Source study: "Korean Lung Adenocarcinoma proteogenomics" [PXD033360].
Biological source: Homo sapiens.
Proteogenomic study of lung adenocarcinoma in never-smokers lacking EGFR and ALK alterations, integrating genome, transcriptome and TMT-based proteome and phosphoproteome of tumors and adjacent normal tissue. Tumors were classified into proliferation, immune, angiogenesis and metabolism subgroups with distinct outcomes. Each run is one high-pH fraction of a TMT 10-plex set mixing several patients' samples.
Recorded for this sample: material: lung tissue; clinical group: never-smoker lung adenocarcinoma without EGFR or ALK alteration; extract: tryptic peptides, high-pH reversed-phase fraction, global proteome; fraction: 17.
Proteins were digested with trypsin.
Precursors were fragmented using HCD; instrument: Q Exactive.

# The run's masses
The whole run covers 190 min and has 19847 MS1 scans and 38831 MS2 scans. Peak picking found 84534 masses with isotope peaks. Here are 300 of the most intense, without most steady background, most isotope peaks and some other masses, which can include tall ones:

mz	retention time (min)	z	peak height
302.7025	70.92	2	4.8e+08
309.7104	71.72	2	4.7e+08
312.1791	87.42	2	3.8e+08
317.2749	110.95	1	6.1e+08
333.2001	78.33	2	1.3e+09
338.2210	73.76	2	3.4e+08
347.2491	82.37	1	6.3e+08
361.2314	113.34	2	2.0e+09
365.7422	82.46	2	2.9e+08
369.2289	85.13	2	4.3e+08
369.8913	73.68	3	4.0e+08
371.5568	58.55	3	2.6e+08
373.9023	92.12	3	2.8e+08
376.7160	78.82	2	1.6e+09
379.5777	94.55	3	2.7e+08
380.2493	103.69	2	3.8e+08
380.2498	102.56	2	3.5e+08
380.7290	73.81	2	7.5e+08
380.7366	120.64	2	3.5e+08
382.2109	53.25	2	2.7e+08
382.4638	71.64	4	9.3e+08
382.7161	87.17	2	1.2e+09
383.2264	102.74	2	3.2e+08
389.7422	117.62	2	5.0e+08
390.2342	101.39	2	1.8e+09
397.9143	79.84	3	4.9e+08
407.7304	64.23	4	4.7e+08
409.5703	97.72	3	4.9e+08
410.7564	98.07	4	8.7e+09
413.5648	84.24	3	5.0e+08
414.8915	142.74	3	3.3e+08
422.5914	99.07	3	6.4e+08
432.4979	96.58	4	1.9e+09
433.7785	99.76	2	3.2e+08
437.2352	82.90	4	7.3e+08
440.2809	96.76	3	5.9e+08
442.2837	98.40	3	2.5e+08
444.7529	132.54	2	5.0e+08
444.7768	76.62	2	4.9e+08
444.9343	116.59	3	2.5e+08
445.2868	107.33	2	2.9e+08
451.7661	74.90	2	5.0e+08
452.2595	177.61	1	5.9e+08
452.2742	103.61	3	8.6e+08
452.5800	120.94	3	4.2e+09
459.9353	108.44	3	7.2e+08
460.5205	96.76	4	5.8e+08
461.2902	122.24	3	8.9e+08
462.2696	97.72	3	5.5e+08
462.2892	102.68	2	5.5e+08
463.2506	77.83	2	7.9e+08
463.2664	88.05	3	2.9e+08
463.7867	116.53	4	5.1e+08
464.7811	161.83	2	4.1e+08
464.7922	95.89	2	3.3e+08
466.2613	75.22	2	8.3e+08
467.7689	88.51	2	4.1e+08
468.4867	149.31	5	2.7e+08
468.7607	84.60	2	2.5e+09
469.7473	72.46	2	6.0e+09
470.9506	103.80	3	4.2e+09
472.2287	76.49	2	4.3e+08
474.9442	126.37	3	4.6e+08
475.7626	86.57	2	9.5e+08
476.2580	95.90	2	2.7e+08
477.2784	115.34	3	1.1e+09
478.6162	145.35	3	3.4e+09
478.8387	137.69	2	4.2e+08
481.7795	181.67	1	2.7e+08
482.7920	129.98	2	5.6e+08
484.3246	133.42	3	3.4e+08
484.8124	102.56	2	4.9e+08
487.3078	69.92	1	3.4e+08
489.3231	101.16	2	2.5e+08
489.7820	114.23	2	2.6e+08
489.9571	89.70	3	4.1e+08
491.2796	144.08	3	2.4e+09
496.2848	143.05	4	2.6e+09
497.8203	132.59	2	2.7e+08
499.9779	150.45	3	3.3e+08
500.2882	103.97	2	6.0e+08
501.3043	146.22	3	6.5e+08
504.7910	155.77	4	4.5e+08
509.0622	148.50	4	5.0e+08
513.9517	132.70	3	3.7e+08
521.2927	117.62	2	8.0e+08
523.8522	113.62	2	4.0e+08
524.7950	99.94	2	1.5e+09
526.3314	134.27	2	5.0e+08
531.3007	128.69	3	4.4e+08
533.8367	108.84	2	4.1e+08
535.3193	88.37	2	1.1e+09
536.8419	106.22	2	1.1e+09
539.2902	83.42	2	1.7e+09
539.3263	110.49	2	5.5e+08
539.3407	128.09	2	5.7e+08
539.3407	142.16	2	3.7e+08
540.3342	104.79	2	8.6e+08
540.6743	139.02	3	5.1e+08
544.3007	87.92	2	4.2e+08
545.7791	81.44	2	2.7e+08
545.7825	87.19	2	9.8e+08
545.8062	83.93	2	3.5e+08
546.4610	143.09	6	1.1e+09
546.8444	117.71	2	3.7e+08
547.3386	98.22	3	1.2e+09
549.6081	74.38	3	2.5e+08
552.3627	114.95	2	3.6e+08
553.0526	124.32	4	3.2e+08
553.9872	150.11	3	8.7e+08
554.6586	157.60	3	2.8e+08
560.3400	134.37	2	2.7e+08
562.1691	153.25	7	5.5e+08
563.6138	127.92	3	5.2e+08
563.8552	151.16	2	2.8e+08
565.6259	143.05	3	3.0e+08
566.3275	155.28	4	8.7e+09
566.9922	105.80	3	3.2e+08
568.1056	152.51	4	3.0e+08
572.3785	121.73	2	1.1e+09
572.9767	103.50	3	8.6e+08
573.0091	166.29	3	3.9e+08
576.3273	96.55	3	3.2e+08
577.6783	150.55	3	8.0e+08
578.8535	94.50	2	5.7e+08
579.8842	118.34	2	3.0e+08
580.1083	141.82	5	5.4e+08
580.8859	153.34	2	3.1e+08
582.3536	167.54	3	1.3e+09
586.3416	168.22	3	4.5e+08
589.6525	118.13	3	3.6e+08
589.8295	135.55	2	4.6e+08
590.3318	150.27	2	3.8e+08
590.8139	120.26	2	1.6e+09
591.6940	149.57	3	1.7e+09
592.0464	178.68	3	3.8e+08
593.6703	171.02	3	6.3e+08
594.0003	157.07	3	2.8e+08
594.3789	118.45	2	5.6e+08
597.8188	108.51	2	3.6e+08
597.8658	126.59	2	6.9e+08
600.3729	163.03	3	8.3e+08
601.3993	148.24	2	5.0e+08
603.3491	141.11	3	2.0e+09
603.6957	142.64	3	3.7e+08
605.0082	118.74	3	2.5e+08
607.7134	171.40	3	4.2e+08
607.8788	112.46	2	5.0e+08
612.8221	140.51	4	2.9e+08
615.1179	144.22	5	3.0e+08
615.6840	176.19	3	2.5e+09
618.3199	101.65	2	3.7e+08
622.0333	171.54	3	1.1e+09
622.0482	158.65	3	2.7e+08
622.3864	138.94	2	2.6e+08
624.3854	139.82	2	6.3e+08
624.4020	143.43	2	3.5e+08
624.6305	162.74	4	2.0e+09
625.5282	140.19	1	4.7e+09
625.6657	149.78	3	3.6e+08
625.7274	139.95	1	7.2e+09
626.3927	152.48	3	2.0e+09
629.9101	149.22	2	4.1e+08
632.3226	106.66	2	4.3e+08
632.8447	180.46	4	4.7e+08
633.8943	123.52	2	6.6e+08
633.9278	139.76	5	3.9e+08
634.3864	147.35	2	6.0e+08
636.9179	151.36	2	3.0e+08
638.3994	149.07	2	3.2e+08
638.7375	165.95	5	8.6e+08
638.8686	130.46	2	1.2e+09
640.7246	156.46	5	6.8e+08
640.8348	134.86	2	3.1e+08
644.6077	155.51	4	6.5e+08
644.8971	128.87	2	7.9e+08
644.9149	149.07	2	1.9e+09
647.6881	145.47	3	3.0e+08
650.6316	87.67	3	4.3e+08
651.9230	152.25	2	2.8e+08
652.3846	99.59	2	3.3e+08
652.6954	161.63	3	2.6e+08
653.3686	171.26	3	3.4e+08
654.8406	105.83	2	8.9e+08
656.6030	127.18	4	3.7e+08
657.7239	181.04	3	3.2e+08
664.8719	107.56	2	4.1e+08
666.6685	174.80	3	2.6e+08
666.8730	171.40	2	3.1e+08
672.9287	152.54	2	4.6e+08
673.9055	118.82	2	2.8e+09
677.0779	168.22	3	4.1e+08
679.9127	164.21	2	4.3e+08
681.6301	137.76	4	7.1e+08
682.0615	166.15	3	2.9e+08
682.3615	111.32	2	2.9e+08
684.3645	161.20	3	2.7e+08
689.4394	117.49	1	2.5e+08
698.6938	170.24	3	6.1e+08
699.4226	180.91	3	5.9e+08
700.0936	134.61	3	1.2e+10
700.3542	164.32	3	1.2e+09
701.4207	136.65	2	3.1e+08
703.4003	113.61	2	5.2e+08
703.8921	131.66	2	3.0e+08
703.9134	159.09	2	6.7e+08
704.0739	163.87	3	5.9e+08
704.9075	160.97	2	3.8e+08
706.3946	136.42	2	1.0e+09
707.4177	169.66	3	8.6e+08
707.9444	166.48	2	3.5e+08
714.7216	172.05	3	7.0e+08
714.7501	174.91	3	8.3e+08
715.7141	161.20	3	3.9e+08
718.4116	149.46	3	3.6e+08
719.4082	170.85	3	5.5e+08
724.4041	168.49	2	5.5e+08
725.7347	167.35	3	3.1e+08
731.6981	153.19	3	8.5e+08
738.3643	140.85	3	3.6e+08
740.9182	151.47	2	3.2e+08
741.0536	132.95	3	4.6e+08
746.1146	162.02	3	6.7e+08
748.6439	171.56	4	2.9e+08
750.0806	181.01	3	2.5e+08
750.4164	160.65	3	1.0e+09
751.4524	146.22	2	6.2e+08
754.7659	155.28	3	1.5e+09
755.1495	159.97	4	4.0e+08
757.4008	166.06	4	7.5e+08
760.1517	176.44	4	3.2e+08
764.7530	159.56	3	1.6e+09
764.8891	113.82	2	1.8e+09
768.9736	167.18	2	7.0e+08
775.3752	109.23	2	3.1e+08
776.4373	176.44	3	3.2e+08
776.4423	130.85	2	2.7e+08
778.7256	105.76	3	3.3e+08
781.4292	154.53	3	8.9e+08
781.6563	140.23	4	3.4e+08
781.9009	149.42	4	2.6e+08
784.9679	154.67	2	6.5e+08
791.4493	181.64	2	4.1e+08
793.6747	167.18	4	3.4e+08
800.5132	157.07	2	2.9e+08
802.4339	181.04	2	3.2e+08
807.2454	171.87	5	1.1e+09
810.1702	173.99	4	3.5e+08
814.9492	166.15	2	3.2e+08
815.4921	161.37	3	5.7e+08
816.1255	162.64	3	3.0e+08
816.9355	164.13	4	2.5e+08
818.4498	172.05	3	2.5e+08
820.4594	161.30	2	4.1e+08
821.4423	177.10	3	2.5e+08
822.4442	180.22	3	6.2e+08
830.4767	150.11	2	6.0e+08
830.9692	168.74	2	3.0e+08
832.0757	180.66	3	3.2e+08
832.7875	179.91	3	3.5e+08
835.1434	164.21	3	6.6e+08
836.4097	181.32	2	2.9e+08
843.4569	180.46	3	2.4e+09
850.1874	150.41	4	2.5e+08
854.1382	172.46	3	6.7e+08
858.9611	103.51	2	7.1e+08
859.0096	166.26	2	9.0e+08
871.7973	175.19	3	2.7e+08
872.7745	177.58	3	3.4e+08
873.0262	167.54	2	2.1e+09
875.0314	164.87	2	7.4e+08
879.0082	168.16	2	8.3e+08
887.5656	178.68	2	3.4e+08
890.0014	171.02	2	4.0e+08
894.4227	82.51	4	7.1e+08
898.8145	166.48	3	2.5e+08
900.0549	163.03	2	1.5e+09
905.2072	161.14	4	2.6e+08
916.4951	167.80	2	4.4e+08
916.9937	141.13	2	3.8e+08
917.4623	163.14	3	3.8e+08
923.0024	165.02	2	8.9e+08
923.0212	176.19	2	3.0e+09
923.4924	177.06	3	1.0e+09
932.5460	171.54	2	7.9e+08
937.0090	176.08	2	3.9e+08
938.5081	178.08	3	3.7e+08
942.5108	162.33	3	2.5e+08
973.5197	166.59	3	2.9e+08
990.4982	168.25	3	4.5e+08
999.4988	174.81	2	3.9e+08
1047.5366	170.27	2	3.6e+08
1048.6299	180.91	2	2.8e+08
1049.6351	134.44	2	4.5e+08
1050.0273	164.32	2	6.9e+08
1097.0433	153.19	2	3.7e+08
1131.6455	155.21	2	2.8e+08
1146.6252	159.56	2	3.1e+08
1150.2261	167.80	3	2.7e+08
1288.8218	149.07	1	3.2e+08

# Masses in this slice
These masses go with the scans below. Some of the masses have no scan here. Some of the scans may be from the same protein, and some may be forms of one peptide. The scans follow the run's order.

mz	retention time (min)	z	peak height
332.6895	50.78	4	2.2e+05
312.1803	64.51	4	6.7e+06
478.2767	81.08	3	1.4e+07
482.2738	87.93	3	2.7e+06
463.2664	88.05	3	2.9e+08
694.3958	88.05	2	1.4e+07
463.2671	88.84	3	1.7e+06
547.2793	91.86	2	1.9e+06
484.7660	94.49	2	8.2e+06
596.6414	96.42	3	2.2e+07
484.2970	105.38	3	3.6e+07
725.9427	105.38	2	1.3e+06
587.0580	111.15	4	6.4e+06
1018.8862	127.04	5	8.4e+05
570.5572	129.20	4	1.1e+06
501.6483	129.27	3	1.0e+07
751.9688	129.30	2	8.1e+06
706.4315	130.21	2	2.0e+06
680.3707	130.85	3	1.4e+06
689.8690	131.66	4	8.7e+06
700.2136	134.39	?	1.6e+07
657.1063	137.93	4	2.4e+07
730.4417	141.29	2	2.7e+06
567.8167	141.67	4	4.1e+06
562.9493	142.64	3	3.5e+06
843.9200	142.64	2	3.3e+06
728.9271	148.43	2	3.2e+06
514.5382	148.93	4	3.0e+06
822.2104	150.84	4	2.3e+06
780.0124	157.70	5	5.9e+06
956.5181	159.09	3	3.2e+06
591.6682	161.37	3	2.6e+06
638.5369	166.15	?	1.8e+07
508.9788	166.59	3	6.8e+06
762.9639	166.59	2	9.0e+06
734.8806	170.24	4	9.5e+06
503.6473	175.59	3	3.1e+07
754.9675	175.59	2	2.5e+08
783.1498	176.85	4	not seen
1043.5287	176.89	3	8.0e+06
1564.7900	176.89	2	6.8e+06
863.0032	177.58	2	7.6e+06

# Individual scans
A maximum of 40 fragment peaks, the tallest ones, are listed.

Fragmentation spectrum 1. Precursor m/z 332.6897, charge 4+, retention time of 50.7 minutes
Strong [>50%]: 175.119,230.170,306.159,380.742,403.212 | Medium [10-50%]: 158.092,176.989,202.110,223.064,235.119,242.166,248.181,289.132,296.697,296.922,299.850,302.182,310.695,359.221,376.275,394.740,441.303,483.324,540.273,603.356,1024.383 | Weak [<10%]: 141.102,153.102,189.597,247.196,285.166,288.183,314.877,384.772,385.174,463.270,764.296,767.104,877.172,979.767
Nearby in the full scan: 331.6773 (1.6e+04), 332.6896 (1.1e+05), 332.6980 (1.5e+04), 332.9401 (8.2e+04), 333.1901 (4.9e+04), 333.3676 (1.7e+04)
Peptide candidates: {"(+229.16)-PRHPAHPMR": "very high"}
Protein: Plectin (PLEC, Q15149)
Marked peaks:
175.12 y1
403.21 y3
306.16 y2
230.17 cleaved tag
359.22 b4^2+
202.11 y3^2+
394.74 b5^2+
310.70 b3^2+
603.36 b3-17
158.09 y1-17
483.32 b2
235.12 int HP
242.17 b2^2+
540.27 y4
302.18 b3-17^2+
289.13 y2-17
463.27 b6^2+

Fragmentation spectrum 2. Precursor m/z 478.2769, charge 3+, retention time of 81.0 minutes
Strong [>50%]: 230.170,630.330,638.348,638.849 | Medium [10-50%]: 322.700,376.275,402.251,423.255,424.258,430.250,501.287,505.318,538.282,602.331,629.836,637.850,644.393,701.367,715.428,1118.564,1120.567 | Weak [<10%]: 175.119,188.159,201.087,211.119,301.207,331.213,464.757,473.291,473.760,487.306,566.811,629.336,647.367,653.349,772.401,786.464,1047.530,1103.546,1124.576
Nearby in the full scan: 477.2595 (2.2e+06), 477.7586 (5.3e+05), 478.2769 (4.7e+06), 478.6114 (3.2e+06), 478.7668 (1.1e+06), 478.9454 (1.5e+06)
Peptide candidates: {"(+229.16)-AEAEAAREK(+229.16)": "very high"}
Protein: Plectin (PLEC, Q15149)
Marked peaks:
630.33 b4
230.17 cleaved tag
402.25 y5^2+
505.32 y2
501.29 b3
376.28 y1
701.37 b5
430.25 b2
602.33 a4
644.39 y3-17
715.43 y4-17
322.70 y3-17^2+
464.76 b7^2+
786.46 y5-17
473.29 a3
566.81 y8^2+
301.21 b1
201.09 int EA
487.31 y2-18
772.40 b6
331.21 y3^2+

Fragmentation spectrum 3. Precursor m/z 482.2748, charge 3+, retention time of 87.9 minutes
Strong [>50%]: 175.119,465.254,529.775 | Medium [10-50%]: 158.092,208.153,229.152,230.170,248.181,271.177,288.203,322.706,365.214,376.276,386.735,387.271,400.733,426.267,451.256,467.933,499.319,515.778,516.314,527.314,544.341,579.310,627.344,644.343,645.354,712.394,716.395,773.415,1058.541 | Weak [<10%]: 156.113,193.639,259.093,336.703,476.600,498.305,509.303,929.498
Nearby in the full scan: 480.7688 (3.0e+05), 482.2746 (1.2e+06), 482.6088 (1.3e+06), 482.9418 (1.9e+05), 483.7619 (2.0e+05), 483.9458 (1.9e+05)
Peptide candidates: {"(+229.16)-RGTQGAEEVLR": "very high"}
Protein: Plectin (PLEC, Q15149)
Marked peaks:
529.78 b8^2+
175.12 y1
465.25 b7^2+
645.35 y5
516.31 y4
230.17 cleaved tag
773.42 y7
387.27 y3
527.31 b3-17
400.73 b6^2+
1058.54 b8
712.39 b5-17
158.09 y1-17
271.18 y2-17
544.34 b3
288.20 y2
579.31 b9^2+
627.34 y5-18
716.40 y6
426.27 b2-17
365.21 b5^2+
929.50 b7
259.09 int EE
498.31 y4-18
336.70 b4^2+
193.64 b1^2+
476.60 prec-17^3+

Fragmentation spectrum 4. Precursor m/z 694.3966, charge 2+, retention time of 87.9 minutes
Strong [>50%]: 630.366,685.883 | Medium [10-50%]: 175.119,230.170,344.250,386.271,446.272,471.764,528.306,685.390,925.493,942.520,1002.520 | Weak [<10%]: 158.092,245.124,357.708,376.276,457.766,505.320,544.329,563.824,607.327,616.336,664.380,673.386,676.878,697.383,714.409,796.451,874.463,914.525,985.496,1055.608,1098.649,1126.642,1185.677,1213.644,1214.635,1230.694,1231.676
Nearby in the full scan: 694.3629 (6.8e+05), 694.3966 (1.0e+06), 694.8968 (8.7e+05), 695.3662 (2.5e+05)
Peptide candidates: {"(+229.16)-RQAEVELASR": "very high"}
Protein: Plectin (PLEC, Q15149)
Marked peaks:
685.88 prec-17^2+
471.76 b6^2+
175.12 y1
230.17 cleaved tag
446.27 y4
942.52 b6
685.39 prec-18^2+
528.31 b7^2+
1002.52 y9
925.49 b6-17
386.27 b1
697.38 b4-17
563.82 b8^2+
245.12 y2-17
874.46 y8
158.09 y1-17
914.53 a6
714.41 b4
1126.64 b8
796.45 b5-17
1098.65 a8
985.50 y9-17
1055.61 b7

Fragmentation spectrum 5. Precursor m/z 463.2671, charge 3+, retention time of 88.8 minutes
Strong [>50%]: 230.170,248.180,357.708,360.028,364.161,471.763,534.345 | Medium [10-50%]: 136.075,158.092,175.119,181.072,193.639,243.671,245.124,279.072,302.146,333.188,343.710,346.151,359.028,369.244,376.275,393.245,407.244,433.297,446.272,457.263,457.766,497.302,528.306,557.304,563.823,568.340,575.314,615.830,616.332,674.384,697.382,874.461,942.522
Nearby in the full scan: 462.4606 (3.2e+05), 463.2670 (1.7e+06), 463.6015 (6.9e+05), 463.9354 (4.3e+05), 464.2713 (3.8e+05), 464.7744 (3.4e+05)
Same neutral mass as scan 4, in a different charge state. Shared peaks include scan 4's b6, b6^2+, b7^2+, b8^2+, y1, y4 and y8.
Peptide candidates: {"(+229.16)-RQAEVELASR": "very high"}
Protein: Plectin (PLEC, Q15149)
Marked peaks:
471.76 b6^2+
230.17 cleaved tag
357.71 b4^2+
575.31 y5
175.12 y1
446.27 y4
697.38 b4-17
333.19 y3
497.30 b2-17
568.34 b3-17
528.31 b7^2+
674.38 y6
245.12 y2-17
158.09 y1-17
457.26 prec-18^3+
407.24 b5^2+
942.52 b6
563.82 b8^2+
557.30 y5-18
193.64 b1^2+
874.46 y8

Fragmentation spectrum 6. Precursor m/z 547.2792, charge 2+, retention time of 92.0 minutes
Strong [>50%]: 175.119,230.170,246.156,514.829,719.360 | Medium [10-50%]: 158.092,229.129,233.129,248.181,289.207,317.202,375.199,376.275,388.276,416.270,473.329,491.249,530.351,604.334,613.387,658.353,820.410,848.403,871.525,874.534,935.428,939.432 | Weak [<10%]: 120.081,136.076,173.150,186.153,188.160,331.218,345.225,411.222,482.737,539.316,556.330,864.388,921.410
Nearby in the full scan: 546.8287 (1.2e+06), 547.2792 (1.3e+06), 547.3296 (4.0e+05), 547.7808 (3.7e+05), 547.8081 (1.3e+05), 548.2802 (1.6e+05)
Peptide candidates: {"(+229.16)-TC(+57.02)LDEAR": "very high"}
Protein: Ubiquitin-like modifier-activating enzyme 1 (UBA1, P22314)
Marked peaks:
230.17 cleaved tag
246.16 y2
719.36 b4
175.12 y1
375.20 y3
848.40 b5
491.25 b2
158.09 y1-17
229.13 y2-17
820.41 a5
604.33 b3
331.22 b1

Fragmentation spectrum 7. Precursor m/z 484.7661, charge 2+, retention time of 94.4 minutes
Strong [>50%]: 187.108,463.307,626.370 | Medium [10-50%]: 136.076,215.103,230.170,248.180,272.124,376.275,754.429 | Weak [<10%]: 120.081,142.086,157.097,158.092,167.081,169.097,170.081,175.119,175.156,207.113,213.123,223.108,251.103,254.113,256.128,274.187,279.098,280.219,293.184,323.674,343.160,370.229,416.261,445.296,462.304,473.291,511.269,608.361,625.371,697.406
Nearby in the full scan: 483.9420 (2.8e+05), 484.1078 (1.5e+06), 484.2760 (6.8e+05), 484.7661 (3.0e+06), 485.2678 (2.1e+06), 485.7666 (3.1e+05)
Peptide candidates: {"DVGAYSK(+229.16)": "very high"}
Protein: Plectin (PLEC, Q15149)
Marked peaks:
187.11 a2
463.31 y2
626.37 y3
272.12 b3
215.10 b2
136.08 imm Y
376.28 y1
230.17 cleaved tag
754.43 y5
697.41 y4
343.16 b4
608.36 y3-18
223.11 int YS-28
445.30 y2-18
251.10 int YS
254.11 b3-18
157.10 int VG

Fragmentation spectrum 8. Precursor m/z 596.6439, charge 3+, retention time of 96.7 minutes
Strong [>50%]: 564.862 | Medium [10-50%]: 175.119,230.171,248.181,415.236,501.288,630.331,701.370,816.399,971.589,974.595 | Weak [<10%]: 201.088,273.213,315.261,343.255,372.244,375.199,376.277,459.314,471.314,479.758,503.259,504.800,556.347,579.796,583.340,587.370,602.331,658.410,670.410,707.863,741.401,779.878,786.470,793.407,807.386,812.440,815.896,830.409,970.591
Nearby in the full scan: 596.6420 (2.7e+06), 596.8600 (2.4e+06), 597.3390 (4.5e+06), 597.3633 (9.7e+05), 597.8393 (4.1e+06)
Peptide candidates: {"(+229.16)-AAEEAEEARVQAER": "very high"}
Protein: Plectin (PLEC, Q15149)
Marked peaks:
230.17 cleaved tag
175.12 y1
415.24 y7^2+
630.33 b4
501.29 b3
701.37 b5
830.41 b6
579.80 y10^2+
602.33 y5
479.76 y8^2+
372.24 b2
503.26 y4
812.44 y7-17
273.21 a1
741.40 y6-17
375.20 y3

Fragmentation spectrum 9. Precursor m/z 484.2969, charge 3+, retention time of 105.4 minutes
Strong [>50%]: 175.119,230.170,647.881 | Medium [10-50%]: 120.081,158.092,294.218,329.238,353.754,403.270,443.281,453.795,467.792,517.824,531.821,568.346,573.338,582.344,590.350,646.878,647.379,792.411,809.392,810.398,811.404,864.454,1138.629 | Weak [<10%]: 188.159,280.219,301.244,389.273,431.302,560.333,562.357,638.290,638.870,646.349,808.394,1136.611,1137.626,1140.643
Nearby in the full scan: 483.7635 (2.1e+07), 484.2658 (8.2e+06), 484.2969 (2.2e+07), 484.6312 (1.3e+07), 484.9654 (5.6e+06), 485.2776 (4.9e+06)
Peptide candidates: {"(+229.16)-K(+229.16)FAEQTLR": "very high"}
Protein: Plectin (PLEC, Q15149)
Marked peaks:
175.12 y1
230.17 cleaved tag
531.82 b5^2+
467.79 b4^2+
158.09 y1-17
582.34 b6^2+
403.27 b3^2+
120.08 imm F
573.34 b6-18^2+
864.45 y7
294.22 b1^2+
646.35 y5

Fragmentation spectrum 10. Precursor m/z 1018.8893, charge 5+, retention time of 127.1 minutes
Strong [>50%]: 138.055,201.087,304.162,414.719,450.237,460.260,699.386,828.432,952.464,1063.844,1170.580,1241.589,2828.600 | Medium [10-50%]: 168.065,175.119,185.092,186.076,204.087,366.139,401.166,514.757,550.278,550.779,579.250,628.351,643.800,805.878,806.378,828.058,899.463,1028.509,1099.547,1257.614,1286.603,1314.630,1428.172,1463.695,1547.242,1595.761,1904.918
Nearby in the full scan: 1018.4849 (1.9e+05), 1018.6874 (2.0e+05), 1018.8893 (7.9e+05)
Peptide candidates: {"(+229.16)-RDSSSHEETPGSHPLYGHGEC(+57.02)K(+229.16)WPGC(+57.02)ETLC(+57.02)EDLGQFIK(+229.16) with an M+2 precursor": "low", "(+229.16)-RDSSSHEETPGSHPLYGHGEC(+57.02)K(+229.16)WPGC(+57.02)ETLC(+57.02)EDLGQ(+0.98)FIK(+229.16) with an M+1 precursor": "very low"}
The 1 Da shift has two readings: isotope or deamidation.
Protein: Forkhead box protein P4 (FOXP4, Q8IVH2), if the peptide is right
Marked peaks for the leading candidate:
1241.59 b9-17
450.24 b6^2+
1028.51 b7
899.46 b6
1595.76 b24^2+
1547.24 b23^2+
514.76 b7^2+

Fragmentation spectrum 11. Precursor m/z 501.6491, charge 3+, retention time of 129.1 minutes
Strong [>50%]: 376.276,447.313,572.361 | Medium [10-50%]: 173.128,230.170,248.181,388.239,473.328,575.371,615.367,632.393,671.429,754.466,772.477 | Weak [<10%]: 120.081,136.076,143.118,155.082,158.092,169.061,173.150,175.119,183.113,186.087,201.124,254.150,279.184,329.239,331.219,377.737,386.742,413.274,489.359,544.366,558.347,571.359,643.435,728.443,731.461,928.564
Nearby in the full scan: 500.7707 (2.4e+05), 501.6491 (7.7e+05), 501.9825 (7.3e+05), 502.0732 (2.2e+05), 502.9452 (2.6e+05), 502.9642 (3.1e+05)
Peptide candidates: {"(+229.16)-TGLAVTVGQAK(+229.16)": "very high"}
Protein: Treacle protein (TCOF1, Q13428)
Marked peaks:
572.36 b4
376.28 y1
447.31 y2
632.39 y4
230.17 cleaved tag
671.43 b5
754.47 b6-18
772.48 b6
473.33 a3
575.37 y3
388.24 b2
173.13 int VT-28
615.37 y4-17
544.37 a4
643.44 a5
731.46 y5
201.12 int VT
183.11 int VT-18
186.09 int GQ
331.22 b1
158.09 int GQ-28
928.56 b8

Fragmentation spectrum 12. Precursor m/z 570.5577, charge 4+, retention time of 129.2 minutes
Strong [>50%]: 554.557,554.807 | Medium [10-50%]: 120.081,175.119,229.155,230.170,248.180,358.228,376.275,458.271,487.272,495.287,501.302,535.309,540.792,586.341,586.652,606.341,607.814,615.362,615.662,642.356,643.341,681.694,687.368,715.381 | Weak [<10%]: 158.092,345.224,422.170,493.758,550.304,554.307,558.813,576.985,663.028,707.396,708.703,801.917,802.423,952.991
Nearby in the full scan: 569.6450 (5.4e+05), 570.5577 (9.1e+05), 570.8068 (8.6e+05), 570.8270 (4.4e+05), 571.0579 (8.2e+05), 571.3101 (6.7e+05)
Peptide candidates: {"(+229.16)-AGEVERDLDK(+229.16)ADSM(+15.99)IR": "very high"}
Protein: Plectin (PLEC, Q15149)
Marked peaks:
554.56 prec-64^4+
554.81 prec-64^4+ isotope
230.17 cleaved tag
586.65 b12^3+
487.27 b3
458.27 y4-64
175.12 y1
607.81 b9^2+
715.38 b5
358.23 b2
586.34 b4
615.66 b13^3+
952.99 y14-17^2+
550.30 b8^2+
158.09 y1-17
493.76 b7^2+

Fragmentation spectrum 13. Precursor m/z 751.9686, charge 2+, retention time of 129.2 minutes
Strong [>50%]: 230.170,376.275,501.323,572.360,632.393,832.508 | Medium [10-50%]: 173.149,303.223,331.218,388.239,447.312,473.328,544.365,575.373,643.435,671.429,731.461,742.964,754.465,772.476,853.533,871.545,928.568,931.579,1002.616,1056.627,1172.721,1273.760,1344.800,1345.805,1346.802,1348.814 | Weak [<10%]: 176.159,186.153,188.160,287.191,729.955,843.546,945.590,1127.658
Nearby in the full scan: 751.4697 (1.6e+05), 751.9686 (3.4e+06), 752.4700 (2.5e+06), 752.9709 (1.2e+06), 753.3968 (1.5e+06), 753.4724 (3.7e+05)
The same neutral mass as scan 11, at another charge and at about the same time. Recurring here: that scan's b5, b6, b8, y1, y2, y3, y4 and y5.
Peptide candidates: {"(+229.16)-TGLAVTVGQAK(+229.16)": "very high"}
Protein: Treacle protein (TCOF1, Q13428)
Marked peaks:
230.17 cleaved tag
572.36 b4
501.32 b3
632.39 y4
376.28 y1
832.51 y6
671.43 b5
772.48 b6
447.31 y2
388.24 b2
473.33 a3
1002.62 y8
731.46 y5
331.22 b1
931.58 y7
754.47 b6-18
1056.63 b9
1172.72 y10
575.37 y3
871.55 b7
303.22 a1
544.37 a4
853.53 b7-18
643.44 a5
928.57 b8
742.96 prec-18^2+
1127.66 b10
843.55 a7

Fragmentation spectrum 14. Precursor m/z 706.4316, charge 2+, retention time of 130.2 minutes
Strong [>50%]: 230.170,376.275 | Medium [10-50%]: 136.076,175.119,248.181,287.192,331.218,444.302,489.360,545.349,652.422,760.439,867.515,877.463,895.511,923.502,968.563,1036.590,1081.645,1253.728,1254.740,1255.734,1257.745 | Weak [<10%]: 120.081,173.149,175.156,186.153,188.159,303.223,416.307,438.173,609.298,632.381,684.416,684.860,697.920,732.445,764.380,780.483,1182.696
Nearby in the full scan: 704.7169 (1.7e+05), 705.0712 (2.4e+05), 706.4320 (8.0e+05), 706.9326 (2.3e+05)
Peptide candidates: {"(+229.16)-TLTSQYIK(+229.16)": "very high"}
Protein: Plectin (PLEC, Q15149)
Marked peaks:
230.17 cleaved tag
376.28 y1
760.44 b5
331.22 b1
444.30 b2
923.50 b6
489.36 y2
545.35 b3
652.42 y3
136.08 imm Y
968.56 y6
867.52 y5
1036.59 b7
1081.65 y7
895.51 a6
632.38 b4
303.22 a1
732.45 a5
780.48 y4
697.92 prec-17^2+
416.31 a2

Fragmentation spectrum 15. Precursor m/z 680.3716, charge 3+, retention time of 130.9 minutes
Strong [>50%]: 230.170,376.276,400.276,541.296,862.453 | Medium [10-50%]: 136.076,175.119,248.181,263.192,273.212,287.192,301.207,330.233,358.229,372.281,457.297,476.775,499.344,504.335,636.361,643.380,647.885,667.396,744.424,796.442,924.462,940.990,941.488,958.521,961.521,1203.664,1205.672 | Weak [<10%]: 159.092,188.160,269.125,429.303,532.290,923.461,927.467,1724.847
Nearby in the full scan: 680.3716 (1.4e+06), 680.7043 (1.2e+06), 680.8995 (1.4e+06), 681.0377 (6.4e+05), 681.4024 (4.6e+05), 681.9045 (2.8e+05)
Peptide candidates: {"(+229.16)-GAVWTVDEREYQK(+229.16)": "very high"}
Protein: Forkhead box protein P4 (FOXP4, Q8IVH2)
Marked peaks:
541.30 y6^2+
230.17 cleaved tag
376.28 y1
958.52 b7
457.30 b3
358.23 b2
667.40 y3
643.38 b4
504.34 y2
476.78 y5^2+
796.44 y4
330.23 a2
136.08 imm Y
744.42 b5
287.19 b1
429.30 a3
532.29 y6-18^2+
159.09 imm W

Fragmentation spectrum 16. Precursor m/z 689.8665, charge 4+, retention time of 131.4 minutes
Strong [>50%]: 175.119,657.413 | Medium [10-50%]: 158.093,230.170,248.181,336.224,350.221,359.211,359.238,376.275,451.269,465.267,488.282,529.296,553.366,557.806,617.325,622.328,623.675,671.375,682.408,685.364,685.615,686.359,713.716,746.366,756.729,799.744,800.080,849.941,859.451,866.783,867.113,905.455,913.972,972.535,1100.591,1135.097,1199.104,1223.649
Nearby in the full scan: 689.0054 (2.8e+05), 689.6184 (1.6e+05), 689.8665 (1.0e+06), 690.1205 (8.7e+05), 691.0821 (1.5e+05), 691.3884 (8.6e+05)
Peptide candidates: {"(+229.16)-LRAETEQGEQQRQLLEEELAR with an M+1 precursor": "high"}
Protein: Plectin (PLEC, Q15149)
Marked peaks:
175.12 y1
230.17 cleaved tag
800.08 b18^3+ isotope
622.33 b9^2+
746.37 y6
713.72 b16^3+
859.45 y7
617.33 y5
685.62 prec-17^4+ isotope
359.24 y3
488.28 y4
682.41 b4-17
849.94 y14^2+
799.74 b18^3+
465.27 b6^2+
529.30 b7^2+
685.36 prec-17^4+
557.81 b8^2+
756.73 b17^3+
913.97 y15^2+
686.36 b10^2+
972.54 y8
1100.59 y9
553.37 b3-17
1199.10 b18^2+
158.09 y1-17
905.46 y15-17^2+
350.22 b4^2+

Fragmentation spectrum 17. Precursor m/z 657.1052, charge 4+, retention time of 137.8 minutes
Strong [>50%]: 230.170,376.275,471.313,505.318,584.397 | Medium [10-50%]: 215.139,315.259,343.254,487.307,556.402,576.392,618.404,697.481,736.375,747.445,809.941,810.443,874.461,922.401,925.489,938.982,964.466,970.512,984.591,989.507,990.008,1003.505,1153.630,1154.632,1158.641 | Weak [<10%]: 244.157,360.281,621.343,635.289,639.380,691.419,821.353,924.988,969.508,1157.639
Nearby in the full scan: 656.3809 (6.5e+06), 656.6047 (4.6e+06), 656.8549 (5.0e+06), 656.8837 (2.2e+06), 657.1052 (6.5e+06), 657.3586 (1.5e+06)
Peptide candidates: {"(+229.16)-LQLLTGEHRPEDEEELEK(+229.16) with an M+2 precursor": "very high"}
Protein: Metaxin-1 (MTX1, Q13505)
Marked peaks:
505.32 y2
376.28 y1
471.31 b2
230.17 cleaved tag
584.40 b3
618.40 y3
343.25 b1
810.44 b12^2+ isotope
809.94 b12^2+
697.48 b4
315.26 a1
487.31 y2-18
938.98 b14^2+
1003.51 b15^2+
556.40 a3
874.46 b13^2+
984.59 b7
747.45 y4
215.14 int LT
244.16 y2-18^2+
639.38 b9^2+

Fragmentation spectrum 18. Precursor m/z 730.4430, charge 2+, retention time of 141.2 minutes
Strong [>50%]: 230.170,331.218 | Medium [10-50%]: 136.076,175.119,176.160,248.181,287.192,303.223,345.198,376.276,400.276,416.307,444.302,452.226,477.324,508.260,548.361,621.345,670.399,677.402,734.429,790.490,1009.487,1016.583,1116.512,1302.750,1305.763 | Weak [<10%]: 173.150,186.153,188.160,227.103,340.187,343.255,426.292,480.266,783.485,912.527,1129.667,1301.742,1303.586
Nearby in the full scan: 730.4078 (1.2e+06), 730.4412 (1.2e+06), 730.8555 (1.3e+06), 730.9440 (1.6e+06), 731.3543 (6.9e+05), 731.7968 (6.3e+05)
Peptide candidates: {"(+229.16)-TLPELEATK(+229.16)": "very high"}
Protein: Plectin (PLEC, Q15149)
Marked peaks:
230.17 cleaved tag
331.22 b1
444.30 b2
1016.58 y7
376.28 y1
548.36 y3
303.22 a1
477.32 y2
670.40 b4
416.31 a2
677.40 y4
790.49 y5
912.53 b6
1129.67 y8
783.49 b5
227.10 int PE
340.19 int LPE
426.29 b2-18

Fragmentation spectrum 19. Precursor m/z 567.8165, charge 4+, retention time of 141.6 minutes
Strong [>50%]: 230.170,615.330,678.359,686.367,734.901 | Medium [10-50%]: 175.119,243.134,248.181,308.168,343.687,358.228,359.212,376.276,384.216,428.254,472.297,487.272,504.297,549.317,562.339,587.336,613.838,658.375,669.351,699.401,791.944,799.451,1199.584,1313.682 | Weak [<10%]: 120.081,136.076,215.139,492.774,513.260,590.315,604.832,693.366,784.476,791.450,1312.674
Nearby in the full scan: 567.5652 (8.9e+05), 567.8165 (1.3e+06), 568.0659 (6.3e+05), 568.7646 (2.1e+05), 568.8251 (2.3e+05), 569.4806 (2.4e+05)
Peptide candidates: {"(+229.16)-QEQALLEEIERHGEK(+229.16) with an M+1 precursor": "very high"}
Protein: Plectin (PLEC, Q15149)
Marked peaks:
686.37 b4
615.33 b3
678.36 y9^2+
230.17 cleaved tag
734.90 y10^2+
613.84 y8^2+
376.28 y1
487.27 b2
799.45 b5
358.23 b1
562.34 y3
549.32 y7^2+
428.25 y5^2+
699.40 y4
658.38 a4
587.34 a3
243.13 int LE
604.83 y8-18^2+
492.77 y6^2+
791.45 y11^2+
215.14 int LE-28

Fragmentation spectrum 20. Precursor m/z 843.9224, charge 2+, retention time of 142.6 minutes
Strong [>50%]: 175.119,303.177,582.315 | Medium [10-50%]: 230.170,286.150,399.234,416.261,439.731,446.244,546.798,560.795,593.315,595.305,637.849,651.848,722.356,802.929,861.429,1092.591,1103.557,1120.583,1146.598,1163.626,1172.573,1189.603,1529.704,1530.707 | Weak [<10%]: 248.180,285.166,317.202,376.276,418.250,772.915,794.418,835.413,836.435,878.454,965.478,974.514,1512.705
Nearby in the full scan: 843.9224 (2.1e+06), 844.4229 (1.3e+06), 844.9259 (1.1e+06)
Peptide candidates: {"(+229.16)-SEFERLEC(+47.98)LQR": "high"}
Protein: Plectin (PLEC, Q15149)
Marked peaks:
303.18 y2
175.12 y1
416.26 y3
230.17 cleaved tag
286.15 y2-17
560.80 b7^2+
722.36 b4
1120.58 b7
446.24 b2
861.43 b5-17
439.73 b5^2+
1103.56 b7-17
1092.59 a7
399.23 y3-17
593.32 b3
974.51 b6-17
878.45 b5
835.41 prec-17^2+
418.25 a2
965.48 y7
317.20 b1
285.17 y2-18

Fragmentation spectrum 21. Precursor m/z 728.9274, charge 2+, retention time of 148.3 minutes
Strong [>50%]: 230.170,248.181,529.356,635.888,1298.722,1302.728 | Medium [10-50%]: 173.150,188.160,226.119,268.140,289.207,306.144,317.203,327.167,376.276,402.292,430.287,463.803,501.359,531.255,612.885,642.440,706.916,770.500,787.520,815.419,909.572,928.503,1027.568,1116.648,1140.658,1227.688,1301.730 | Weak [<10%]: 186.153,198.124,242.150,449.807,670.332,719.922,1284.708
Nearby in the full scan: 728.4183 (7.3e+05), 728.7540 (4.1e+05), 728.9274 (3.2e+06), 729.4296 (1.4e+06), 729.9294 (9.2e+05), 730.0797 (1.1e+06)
Peptide candidates: {"(+229.16)-SLVLQRPQTW": "very high"}
Protein: Ubiquitin-like modifier-activating enzyme 1 (UBA1, P22314)
Marked peaks:
230.17 cleaved tag
529.36 b3
430.29 b2
317.20 b1
642.44 b4
909.57 b6-17
226.12 int PQ
928.50 y7
770.50 b5
1027.57 y8
463.80 b6^2+
531.26 y4
1140.66 y9
402.29 a2
289.21 a1
327.17 int PQT
306.14 y2
815.42 y6
501.36 a3
670.33 y5-17
719.92 prec-18^2+
242.15 int LQ
198.12 int PQ-28

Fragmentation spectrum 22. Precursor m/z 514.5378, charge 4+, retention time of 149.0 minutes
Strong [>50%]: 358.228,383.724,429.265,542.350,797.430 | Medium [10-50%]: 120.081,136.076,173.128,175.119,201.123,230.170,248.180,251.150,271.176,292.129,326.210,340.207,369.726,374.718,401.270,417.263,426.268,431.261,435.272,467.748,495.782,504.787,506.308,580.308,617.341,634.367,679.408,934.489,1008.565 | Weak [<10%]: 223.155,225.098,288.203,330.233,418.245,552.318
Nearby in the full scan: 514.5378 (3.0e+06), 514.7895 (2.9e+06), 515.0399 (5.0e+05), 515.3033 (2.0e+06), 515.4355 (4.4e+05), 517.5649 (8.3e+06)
Peptide candidates: {"(+229.16)-QALHSLELHYQAFLR": "very high"}
Protein: Plectin (PLEC, Q15149)
Marked peaks:
429.27 b2
542.35 b3
797.43 y6
358.23 b1
383.72 b5^2+
504.79 b7^2+
136.08 imm Y
634.37 y5
175.12 y1
506.31 y4
374.72 b5-18^2+
340.21 b4^2+
173.13 int SL-28
230.17 cleaved tag
495.78 b7-18^2+
201.12 int SL
401.27 a2
617.34 y5-17
467.75 y7^2+
431.26 b6-18^2+
934.49 y7
271.18 y2-17
120.08 imm F
251.15 int LH
292.13 int YQ
435.27 y3
1008.57 b7
679.41 b4
417.26 y3-18
288.20 y2
330.23 a1
223.16 int LH-28
418.25 y3-17
225.10 int HS

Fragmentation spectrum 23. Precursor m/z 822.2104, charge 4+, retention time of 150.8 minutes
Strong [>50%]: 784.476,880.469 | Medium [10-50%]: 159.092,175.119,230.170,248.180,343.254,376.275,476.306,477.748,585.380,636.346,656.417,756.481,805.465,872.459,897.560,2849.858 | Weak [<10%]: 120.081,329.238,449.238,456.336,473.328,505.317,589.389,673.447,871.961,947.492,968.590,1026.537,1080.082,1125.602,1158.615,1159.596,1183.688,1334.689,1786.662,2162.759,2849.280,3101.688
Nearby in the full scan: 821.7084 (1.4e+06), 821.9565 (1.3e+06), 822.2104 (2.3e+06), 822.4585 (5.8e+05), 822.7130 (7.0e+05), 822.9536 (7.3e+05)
Peptide candidates: {"(+229.16)-LLEAQIATGGIIDPVHSHRVPVDVAYQR with an M+2 precursor": "high"}
Protein: Plectin (PLEC, Q15149)
Marked peaks:
880.47 y15^2+
784.48 b5
230.17 cleaved tag
585.38 b3
636.35 y5
656.42 b4
175.12 y1
343.25 b1
897.56 b6
872.46 y15-17^2+ isotope
756.48 a5
947.49 y8
871.96 y15-17^2+
1158.62 y21^2+
456.34 b2
968.59 b7
1183.69 b10

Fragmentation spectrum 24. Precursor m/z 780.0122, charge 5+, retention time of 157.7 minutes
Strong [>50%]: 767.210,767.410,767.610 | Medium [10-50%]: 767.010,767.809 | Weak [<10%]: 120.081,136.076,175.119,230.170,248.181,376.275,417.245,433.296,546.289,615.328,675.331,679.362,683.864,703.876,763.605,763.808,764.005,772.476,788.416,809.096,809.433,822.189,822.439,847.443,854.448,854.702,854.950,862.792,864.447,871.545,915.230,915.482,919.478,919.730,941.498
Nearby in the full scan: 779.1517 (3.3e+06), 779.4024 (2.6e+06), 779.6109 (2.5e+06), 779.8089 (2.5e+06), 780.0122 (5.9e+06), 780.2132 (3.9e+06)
Peptide candidates: {"(+229.16)-QEQIQAM(+15.99)PLADSQAVREQLRQEQALLEEIER with an M+1 precursor": "moderate", "(+229.16)-QEQIQAMP(+15.99)LADSQAVREQLRQEQALLEEIER with an M+1 precursor": "very low"}
Positional isomers that this scan does not fully resolve.
Protein: Plectin (PLEC, Q15149)
Marked peaks for the leading candidate:
767.41 prec-64^5+ 2nd isotope
767.21 prec-64^5+ isotope
767.61 prec-64^5+ 3rd isotope
767.01 prec-64^5+
175.12 y1
809.43 y20^3+ isotope
230.17 cleaved tag
788.42 y6
675.33 y5
615.33 b3
417.25 y3
847.44 y21^3+
809.10 y20^3+
546.29 y4

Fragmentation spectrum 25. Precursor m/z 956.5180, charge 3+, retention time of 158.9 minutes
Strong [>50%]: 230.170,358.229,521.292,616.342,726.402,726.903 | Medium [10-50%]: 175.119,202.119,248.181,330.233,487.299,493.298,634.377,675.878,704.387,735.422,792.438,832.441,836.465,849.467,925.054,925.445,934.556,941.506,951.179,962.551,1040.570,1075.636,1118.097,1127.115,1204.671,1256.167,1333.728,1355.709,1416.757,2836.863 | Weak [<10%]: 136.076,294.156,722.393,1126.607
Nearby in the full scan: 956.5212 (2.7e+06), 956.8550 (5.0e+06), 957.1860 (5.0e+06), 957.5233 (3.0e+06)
Peptide candidates: {"(+229.16)-QYLTGGLIEPDTPGRVPLDEALQR": "very high"}
Protein: Plectin (PLEC, Q15149)
Marked peaks:
616.34 y5
726.90 y13^2+ isotope
726.40 y13^2+
230.17 cleaved tag
358.23 b1
521.29 b2
941.51 y8
849.47 b6
962.55 b7
832.44 y15^2+
175.12 y1
634.38 b3
1204.67 b9
330.23 a1
735.42 b4
487.30 y4
1075.64 b8
1127.12 b19^2+ isotope
934.56 a7
792.44 b5
1118.10 b19-17^2+
1333.73 y12-17
1416.76 b11
675.88 y12^2+
1040.57 y9
493.30 a2
136.08 imm Y
1126.61 b19^2+

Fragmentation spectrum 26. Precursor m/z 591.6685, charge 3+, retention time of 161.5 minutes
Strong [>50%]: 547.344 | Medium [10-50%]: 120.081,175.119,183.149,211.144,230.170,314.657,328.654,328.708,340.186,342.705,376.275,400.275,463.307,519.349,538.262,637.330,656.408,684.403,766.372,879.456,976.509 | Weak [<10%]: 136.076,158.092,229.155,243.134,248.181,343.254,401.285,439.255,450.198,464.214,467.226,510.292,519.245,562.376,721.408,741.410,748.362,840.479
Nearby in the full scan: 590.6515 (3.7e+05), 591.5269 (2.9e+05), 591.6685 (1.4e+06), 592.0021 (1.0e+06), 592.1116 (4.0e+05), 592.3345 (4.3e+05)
Peptide candidates: {"(+229.16)-LGFHLPLEVAYQ(+0.98)R": "very high"}
Protein: Plectin (PLEC, Q15149)
Marked peaks:
547.34 b3
976.51 y8
684.40 b4
519.35 a3
400.28 b2
656.41 a4
766.37 y6
183.15 int LP-28
230.17 cleaved tag
175.12 y1
637.33 y5
342.71 b4^2+
340.19 int PLE
879.46 y7
211.14 int LP
120.08 imm F
538.26 y4
136.08 imm Y
343.25 b1
439.26 int PLEV
450.20 y3-17
158.09 y1-17
467.23 y3
243.13 int LE
748.36 y6-18
510.29 int PLEVA

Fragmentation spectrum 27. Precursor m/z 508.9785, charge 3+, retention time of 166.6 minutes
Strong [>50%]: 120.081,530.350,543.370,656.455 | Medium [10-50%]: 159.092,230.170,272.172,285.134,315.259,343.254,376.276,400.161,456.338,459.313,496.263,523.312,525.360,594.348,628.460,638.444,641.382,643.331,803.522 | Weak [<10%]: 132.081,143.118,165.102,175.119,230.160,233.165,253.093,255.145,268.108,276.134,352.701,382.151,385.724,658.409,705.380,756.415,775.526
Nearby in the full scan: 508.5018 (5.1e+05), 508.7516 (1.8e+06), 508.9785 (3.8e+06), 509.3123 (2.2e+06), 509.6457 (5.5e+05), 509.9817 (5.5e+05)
Peptide candidates: {"(+229.16)-LISLFQAM(+15.99)K(+229.16)": "very high"}
Protein: Plectin (PLEC, Q15149)
Marked peaks:
120.08 imm F
543.37 b3
656.46 b4
530.35 y3-64
376.28 y1
230.17 cleaved tag
525.36 b3-18
459.31 y2-64
456.34 b2
343.25 b1
638.44 b4-18
628.46 a4
594.35 y3
803.52 b5
523.31 y2
315.26 a1
658.41 y4-64
276.13 int FQ
775.53 a5
705.38 y4-17

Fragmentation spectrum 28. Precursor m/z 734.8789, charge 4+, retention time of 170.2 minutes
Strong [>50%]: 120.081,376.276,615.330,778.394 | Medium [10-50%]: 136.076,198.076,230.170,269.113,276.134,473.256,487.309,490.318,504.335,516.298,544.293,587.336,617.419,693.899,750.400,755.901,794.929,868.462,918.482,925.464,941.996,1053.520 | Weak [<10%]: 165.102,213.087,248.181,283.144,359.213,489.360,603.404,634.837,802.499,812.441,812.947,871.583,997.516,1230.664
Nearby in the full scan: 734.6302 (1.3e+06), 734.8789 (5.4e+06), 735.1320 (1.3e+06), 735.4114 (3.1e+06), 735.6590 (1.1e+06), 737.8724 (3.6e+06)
Peptide candidates: {"(+229.16)-ENAAYFQFFSDVREAEGQLQK(+229.16) with an M+1 precursor": "very high"}
Protein: Plectin (PLEC, Q15149)
Marked peaks:
615.33 b4
120.08 imm F
778.39 b5
376.28 y1
504.34 y2
544.29 b3
230.17 cleaved tag
136.08 imm Y
693.90 y10^2+
1053.52 b7
868.46 y13^2+
276.13 int FQ
617.42 y3
942.00 y14^2+
925.46 b6
473.26 b2
487.31 y2-17
750.40 a5
587.34 a4
794.93 y12^2+
516.30 a3
359.21 b1
997.52 y15-17^2+
802.50 y5

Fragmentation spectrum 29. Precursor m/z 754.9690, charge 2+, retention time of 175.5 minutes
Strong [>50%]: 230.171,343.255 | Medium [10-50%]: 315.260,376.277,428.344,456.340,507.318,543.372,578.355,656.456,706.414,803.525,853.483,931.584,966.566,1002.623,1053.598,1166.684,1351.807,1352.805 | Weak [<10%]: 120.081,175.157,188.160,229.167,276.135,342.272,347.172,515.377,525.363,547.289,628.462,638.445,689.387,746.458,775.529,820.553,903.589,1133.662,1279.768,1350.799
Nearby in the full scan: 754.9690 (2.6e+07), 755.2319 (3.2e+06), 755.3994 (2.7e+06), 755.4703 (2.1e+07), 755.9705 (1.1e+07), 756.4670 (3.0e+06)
Against scan 27, the neutral mass is about 15.99 Da lighter. Recurring here: scan 27's b1, b2, b3, b4, b5 and y1. Moved by the same mass: that scan's y2 to 507.32, y3 to 578.36.
Peptide candidates: {"(+229.16)-LISLFQAMK(+229.16)": "very high"}
Protein: Plectin (PLEC, Q15149)
Marked peaks:
230.17 cleaved tag
343.26 b1
456.34 b2
543.37 b3
376.28 y1
315.26 a1
578.36 y3
656.46 b4
1053.60 y7
507.32 y2
853.48 y5
706.41 y4
931.58 b6
803.53 b5
1166.68 y8
1002.62 b7
966.57 y6
428.34 a2
638.45 b4-18
689.39 y4-17
628.46 a4
525.36 b3-18
1133.66 b8
775.53 a5
903.59 a6
746.46 prec-17^2+
276.14 int FQ
120.08 imm F
515.38 a3
347.17 int FQA

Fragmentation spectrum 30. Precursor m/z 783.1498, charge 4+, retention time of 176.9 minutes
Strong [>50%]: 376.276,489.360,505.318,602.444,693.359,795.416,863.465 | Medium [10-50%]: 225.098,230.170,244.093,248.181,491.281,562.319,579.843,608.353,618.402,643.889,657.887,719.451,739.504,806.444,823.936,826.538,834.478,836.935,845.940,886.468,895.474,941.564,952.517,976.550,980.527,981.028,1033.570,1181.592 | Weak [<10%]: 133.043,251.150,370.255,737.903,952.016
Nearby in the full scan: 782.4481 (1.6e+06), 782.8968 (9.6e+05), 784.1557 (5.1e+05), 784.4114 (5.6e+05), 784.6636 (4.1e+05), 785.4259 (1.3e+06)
Peptide candidates: {"(+229.16)-NFAMIGLGC(+57.02)GEGGEIIVTDMDTIEK(+229.16) with an M+1 precursor": "very high"}
Protein: Ubiquitin-like modifier-activating enzyme 1 (UBA1, P22314)
Marked peaks:
376.28 y1
505.32 y2
693.36 b4
863.47 b6
562.32 b3
230.17 cleaved tag
806.44 b5
618.40 y3
491.28 b2
976.55 b7
719.45 y4
834.48 y5
1033.57 b8
1181.59 y8
244.09 int GEG
133.04 imm C(cam)

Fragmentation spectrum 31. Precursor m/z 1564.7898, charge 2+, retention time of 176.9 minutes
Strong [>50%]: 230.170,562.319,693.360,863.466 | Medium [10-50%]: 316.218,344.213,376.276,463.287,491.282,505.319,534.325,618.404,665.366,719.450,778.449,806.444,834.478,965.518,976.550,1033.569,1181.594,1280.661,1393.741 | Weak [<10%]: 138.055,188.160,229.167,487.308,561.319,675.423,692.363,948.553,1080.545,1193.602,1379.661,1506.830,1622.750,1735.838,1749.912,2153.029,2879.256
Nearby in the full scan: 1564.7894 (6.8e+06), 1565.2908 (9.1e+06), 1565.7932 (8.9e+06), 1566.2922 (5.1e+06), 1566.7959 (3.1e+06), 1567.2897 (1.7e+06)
Peptide candidates: {"(+229.16)-NFAMIGLGC(+57.02)GEGGEIIVTDMDTIEK(+229.16)": "very high"}
Protein: Ubiquitin-like modifier-activating enzyme 1 (UBA1, P22314)
Marked peaks:
693.36 b4
562.32 b3
230.17 cleaved tag
863.47 b6
376.28 y1
491.28 b2
806.44 b5
719.45 y4
344.21 b1
505.32 y2
965.52 y6
1181.59 y8
463.29 a2
976.55 b7
665.37 a4
534.33 a3
1280.66 y9
778.45 a5
1393.74 y10
618.40 y3
834.48 y5
1033.57 b8
316.22 a1
1622.75 b14
1080.55 y7
1379.66 b11
1749.91 y14
948.55 a7
1506.83 y11
487.31 y2-18
2153.03 y18
1735.84 b15
1193.60 b9

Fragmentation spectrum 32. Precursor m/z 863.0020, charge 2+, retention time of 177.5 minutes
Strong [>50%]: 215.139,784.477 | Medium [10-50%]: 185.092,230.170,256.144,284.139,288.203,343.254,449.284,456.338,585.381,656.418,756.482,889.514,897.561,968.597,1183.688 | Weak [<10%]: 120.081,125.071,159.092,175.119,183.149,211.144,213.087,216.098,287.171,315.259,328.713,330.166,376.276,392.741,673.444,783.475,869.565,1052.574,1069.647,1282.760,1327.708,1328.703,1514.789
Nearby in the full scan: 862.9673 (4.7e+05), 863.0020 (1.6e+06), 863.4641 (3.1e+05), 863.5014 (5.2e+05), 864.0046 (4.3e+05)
Peptide candidates: {"(+229.16)-LLEAQIATGGVIDPV": "very high"}
Protein: Plectin (PLEC, Q15149) (or a close relative)
Marked peaks:
784.48 b5
215.14 y2
585.38 b3
897.56 b6
656.42 b4
968.60 b7
1183.69 b10
230.17 cleaved tag
343.25 b1
456.34 b2
756.48 a5
185.09 int DP-28
330.17 y3
213.09 int DP
1069.65 b8
216.10 int TGG
315.26 a1
1282.76 b11
869.57 a6

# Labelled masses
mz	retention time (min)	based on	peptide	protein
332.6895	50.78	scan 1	(+229.16)-PRHPAHPMR	PLEC
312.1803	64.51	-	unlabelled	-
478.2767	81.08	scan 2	(+229.16)-AEAEAAREK(+229.16)	PLEC
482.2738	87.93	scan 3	(+229.16)-RGTQGAEEVLR	PLEC
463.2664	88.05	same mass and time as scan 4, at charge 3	(+229.16)-RQAEVELASR	PLEC
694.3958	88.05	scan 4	(+229.16)-RQAEVELASR	PLEC
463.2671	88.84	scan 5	(+229.16)-RQAEVELASR	PLEC
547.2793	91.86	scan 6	(+229.16)-TC(+57.02)LDEAR	UBA1
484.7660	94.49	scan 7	DVGAYSK(+229.16)	PLEC
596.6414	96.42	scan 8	(+229.16)-AAEEAEEARVQAER	PLEC
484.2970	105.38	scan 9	(+229.16)-K(+229.16)FAEQTLR	PLEC
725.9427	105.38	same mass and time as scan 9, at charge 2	(+229.16)-K(+229.16)FAEQTLR	PLEC
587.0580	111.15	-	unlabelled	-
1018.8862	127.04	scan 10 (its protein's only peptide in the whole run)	(+229.16)-RDSSSHEETPGSHPLYGHGEC(+57.02)K(+229.16)WPGC(+57.02)ETLC(+57.02)EDLGQFIK(+229.16) with an M+2 precursor (only a guess)	FOXP4, if the peptide is right (rests on one peptide)
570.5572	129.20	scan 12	(+229.16)-AGEVERDLDK(+229.16)ADSM(+15.99)IR	PLEC
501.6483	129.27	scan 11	(+229.16)-TGLAVTVGQAK(+229.16)	TCOF1
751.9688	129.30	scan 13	(+229.16)-TGLAVTVGQAK(+229.16)	TCOF1
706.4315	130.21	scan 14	(+229.16)-TLTSQYIK(+229.16)	PLEC
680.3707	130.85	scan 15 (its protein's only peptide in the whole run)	(+229.16)-GAVWTVDEREYQK(+229.16)	FOXP4 (rests on one peptide)
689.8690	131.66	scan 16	(+229.16)-LRAETEQGEQQRQLLEEELAR with an M+1 precursor	PLEC
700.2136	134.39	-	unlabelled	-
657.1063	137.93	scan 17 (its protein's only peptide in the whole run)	(+229.16)-LQLLTGEHRPEDEEELEK(+229.16) with an M+2 precursor	MTX1 (rests on one peptide)
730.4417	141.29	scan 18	(+229.16)-TLPELEATK(+229.16)	PLEC
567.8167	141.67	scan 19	(+229.16)-QEQALLEEIERHGEK(+229.16) with an M+1 precursor	PLEC
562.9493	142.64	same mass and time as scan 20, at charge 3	(+229.16)-SEFERLEC(+47.98)LQR	PLEC
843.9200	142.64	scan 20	(+229.16)-SEFERLEC(+47.98)LQR	PLEC
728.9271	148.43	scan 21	(+229.16)-SLVLQRPQTW	UBA1
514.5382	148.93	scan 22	(+229.16)-QALHSLELHYQAFLR	PLEC
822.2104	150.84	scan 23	(+229.16)-LLEAQIATGGIIDPVHSHRVPVDVAYQR with an M+2 precursor	PLEC
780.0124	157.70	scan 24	(+229.16)-QEQIQAM(+15.99)PLADSQAVREQLRQEQALLEEIER with an M+1 precursor (site uncertain)	PLEC
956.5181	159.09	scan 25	(+229.16)-QYLTGGLIEPDTPGRVPLDEALQR	PLEC
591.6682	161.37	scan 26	(+229.16)-LGFHLPLEVAYQ(+0.98)R	PLEC
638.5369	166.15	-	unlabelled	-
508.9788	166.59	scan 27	(+229.16)-LISLFQAM(+15.99)K(+229.16)	PLEC
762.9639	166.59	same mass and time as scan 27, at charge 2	(+229.16)-LISLFQAM(+15.99)K(+229.16)	PLEC
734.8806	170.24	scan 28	(+229.16)-ENAAYFQFFSDVREAEGQLQK(+229.16) with an M+1 precursor	PLEC
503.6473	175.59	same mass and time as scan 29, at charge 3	(+229.16)-LISLFQAMK(+229.16)	PLEC
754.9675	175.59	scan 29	(+229.16)-LISLFQAMK(+229.16)	PLEC
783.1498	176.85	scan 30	(+229.16)-NFAMIGLGC(+57.02)GEGGEIIVTDMDTIEK(+229.16) with an M+1 precursor	UBA1
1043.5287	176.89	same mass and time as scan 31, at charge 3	(+229.16)-NFAMIGLGC(+57.02)GEGGEIIVTDMDTIEK(+229.16)	UBA1
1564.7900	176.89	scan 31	(+229.16)-NFAMIGLGC(+57.02)GEGGEIIVTDMDTIEK(+229.16)	UBA1
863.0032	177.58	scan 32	(+229.16)-LLEAQIATGGVIDPV	PLEC (or a close relative)

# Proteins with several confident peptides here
- Scans 1, 2, 3, 4, 5, 7, 8, 9, 12, 14, 16, 18, 19, 20, 22, 23, 24, 25, 26, 27, 28, 29 and 32: 21 peptides of Plectin (PLEC, Q15149). These scans cover residues 523-533, 572-587, 857-877, 933-941, 1061-1075, 1233-1243, 1258-1266, 1367-1401, 1465-1472, 1648-1657, 1660-1668, 1855-1875, 2226-2239, 2309-2316, 2942-2956, 3601-3628, 3951-3963, 4159-4167, 4528-4551 and 4564-4570 of its 4684 residues. 1 of the peptides could also come from a close relative.
- Scans 6, 21, 30 and 31: 3 peptides of Ubiquitin-like modifier-activating enzyme 1 (UBA1, P22314). These scans cover residues 233-239, 486-510 and 694-703 of its 1058 residues.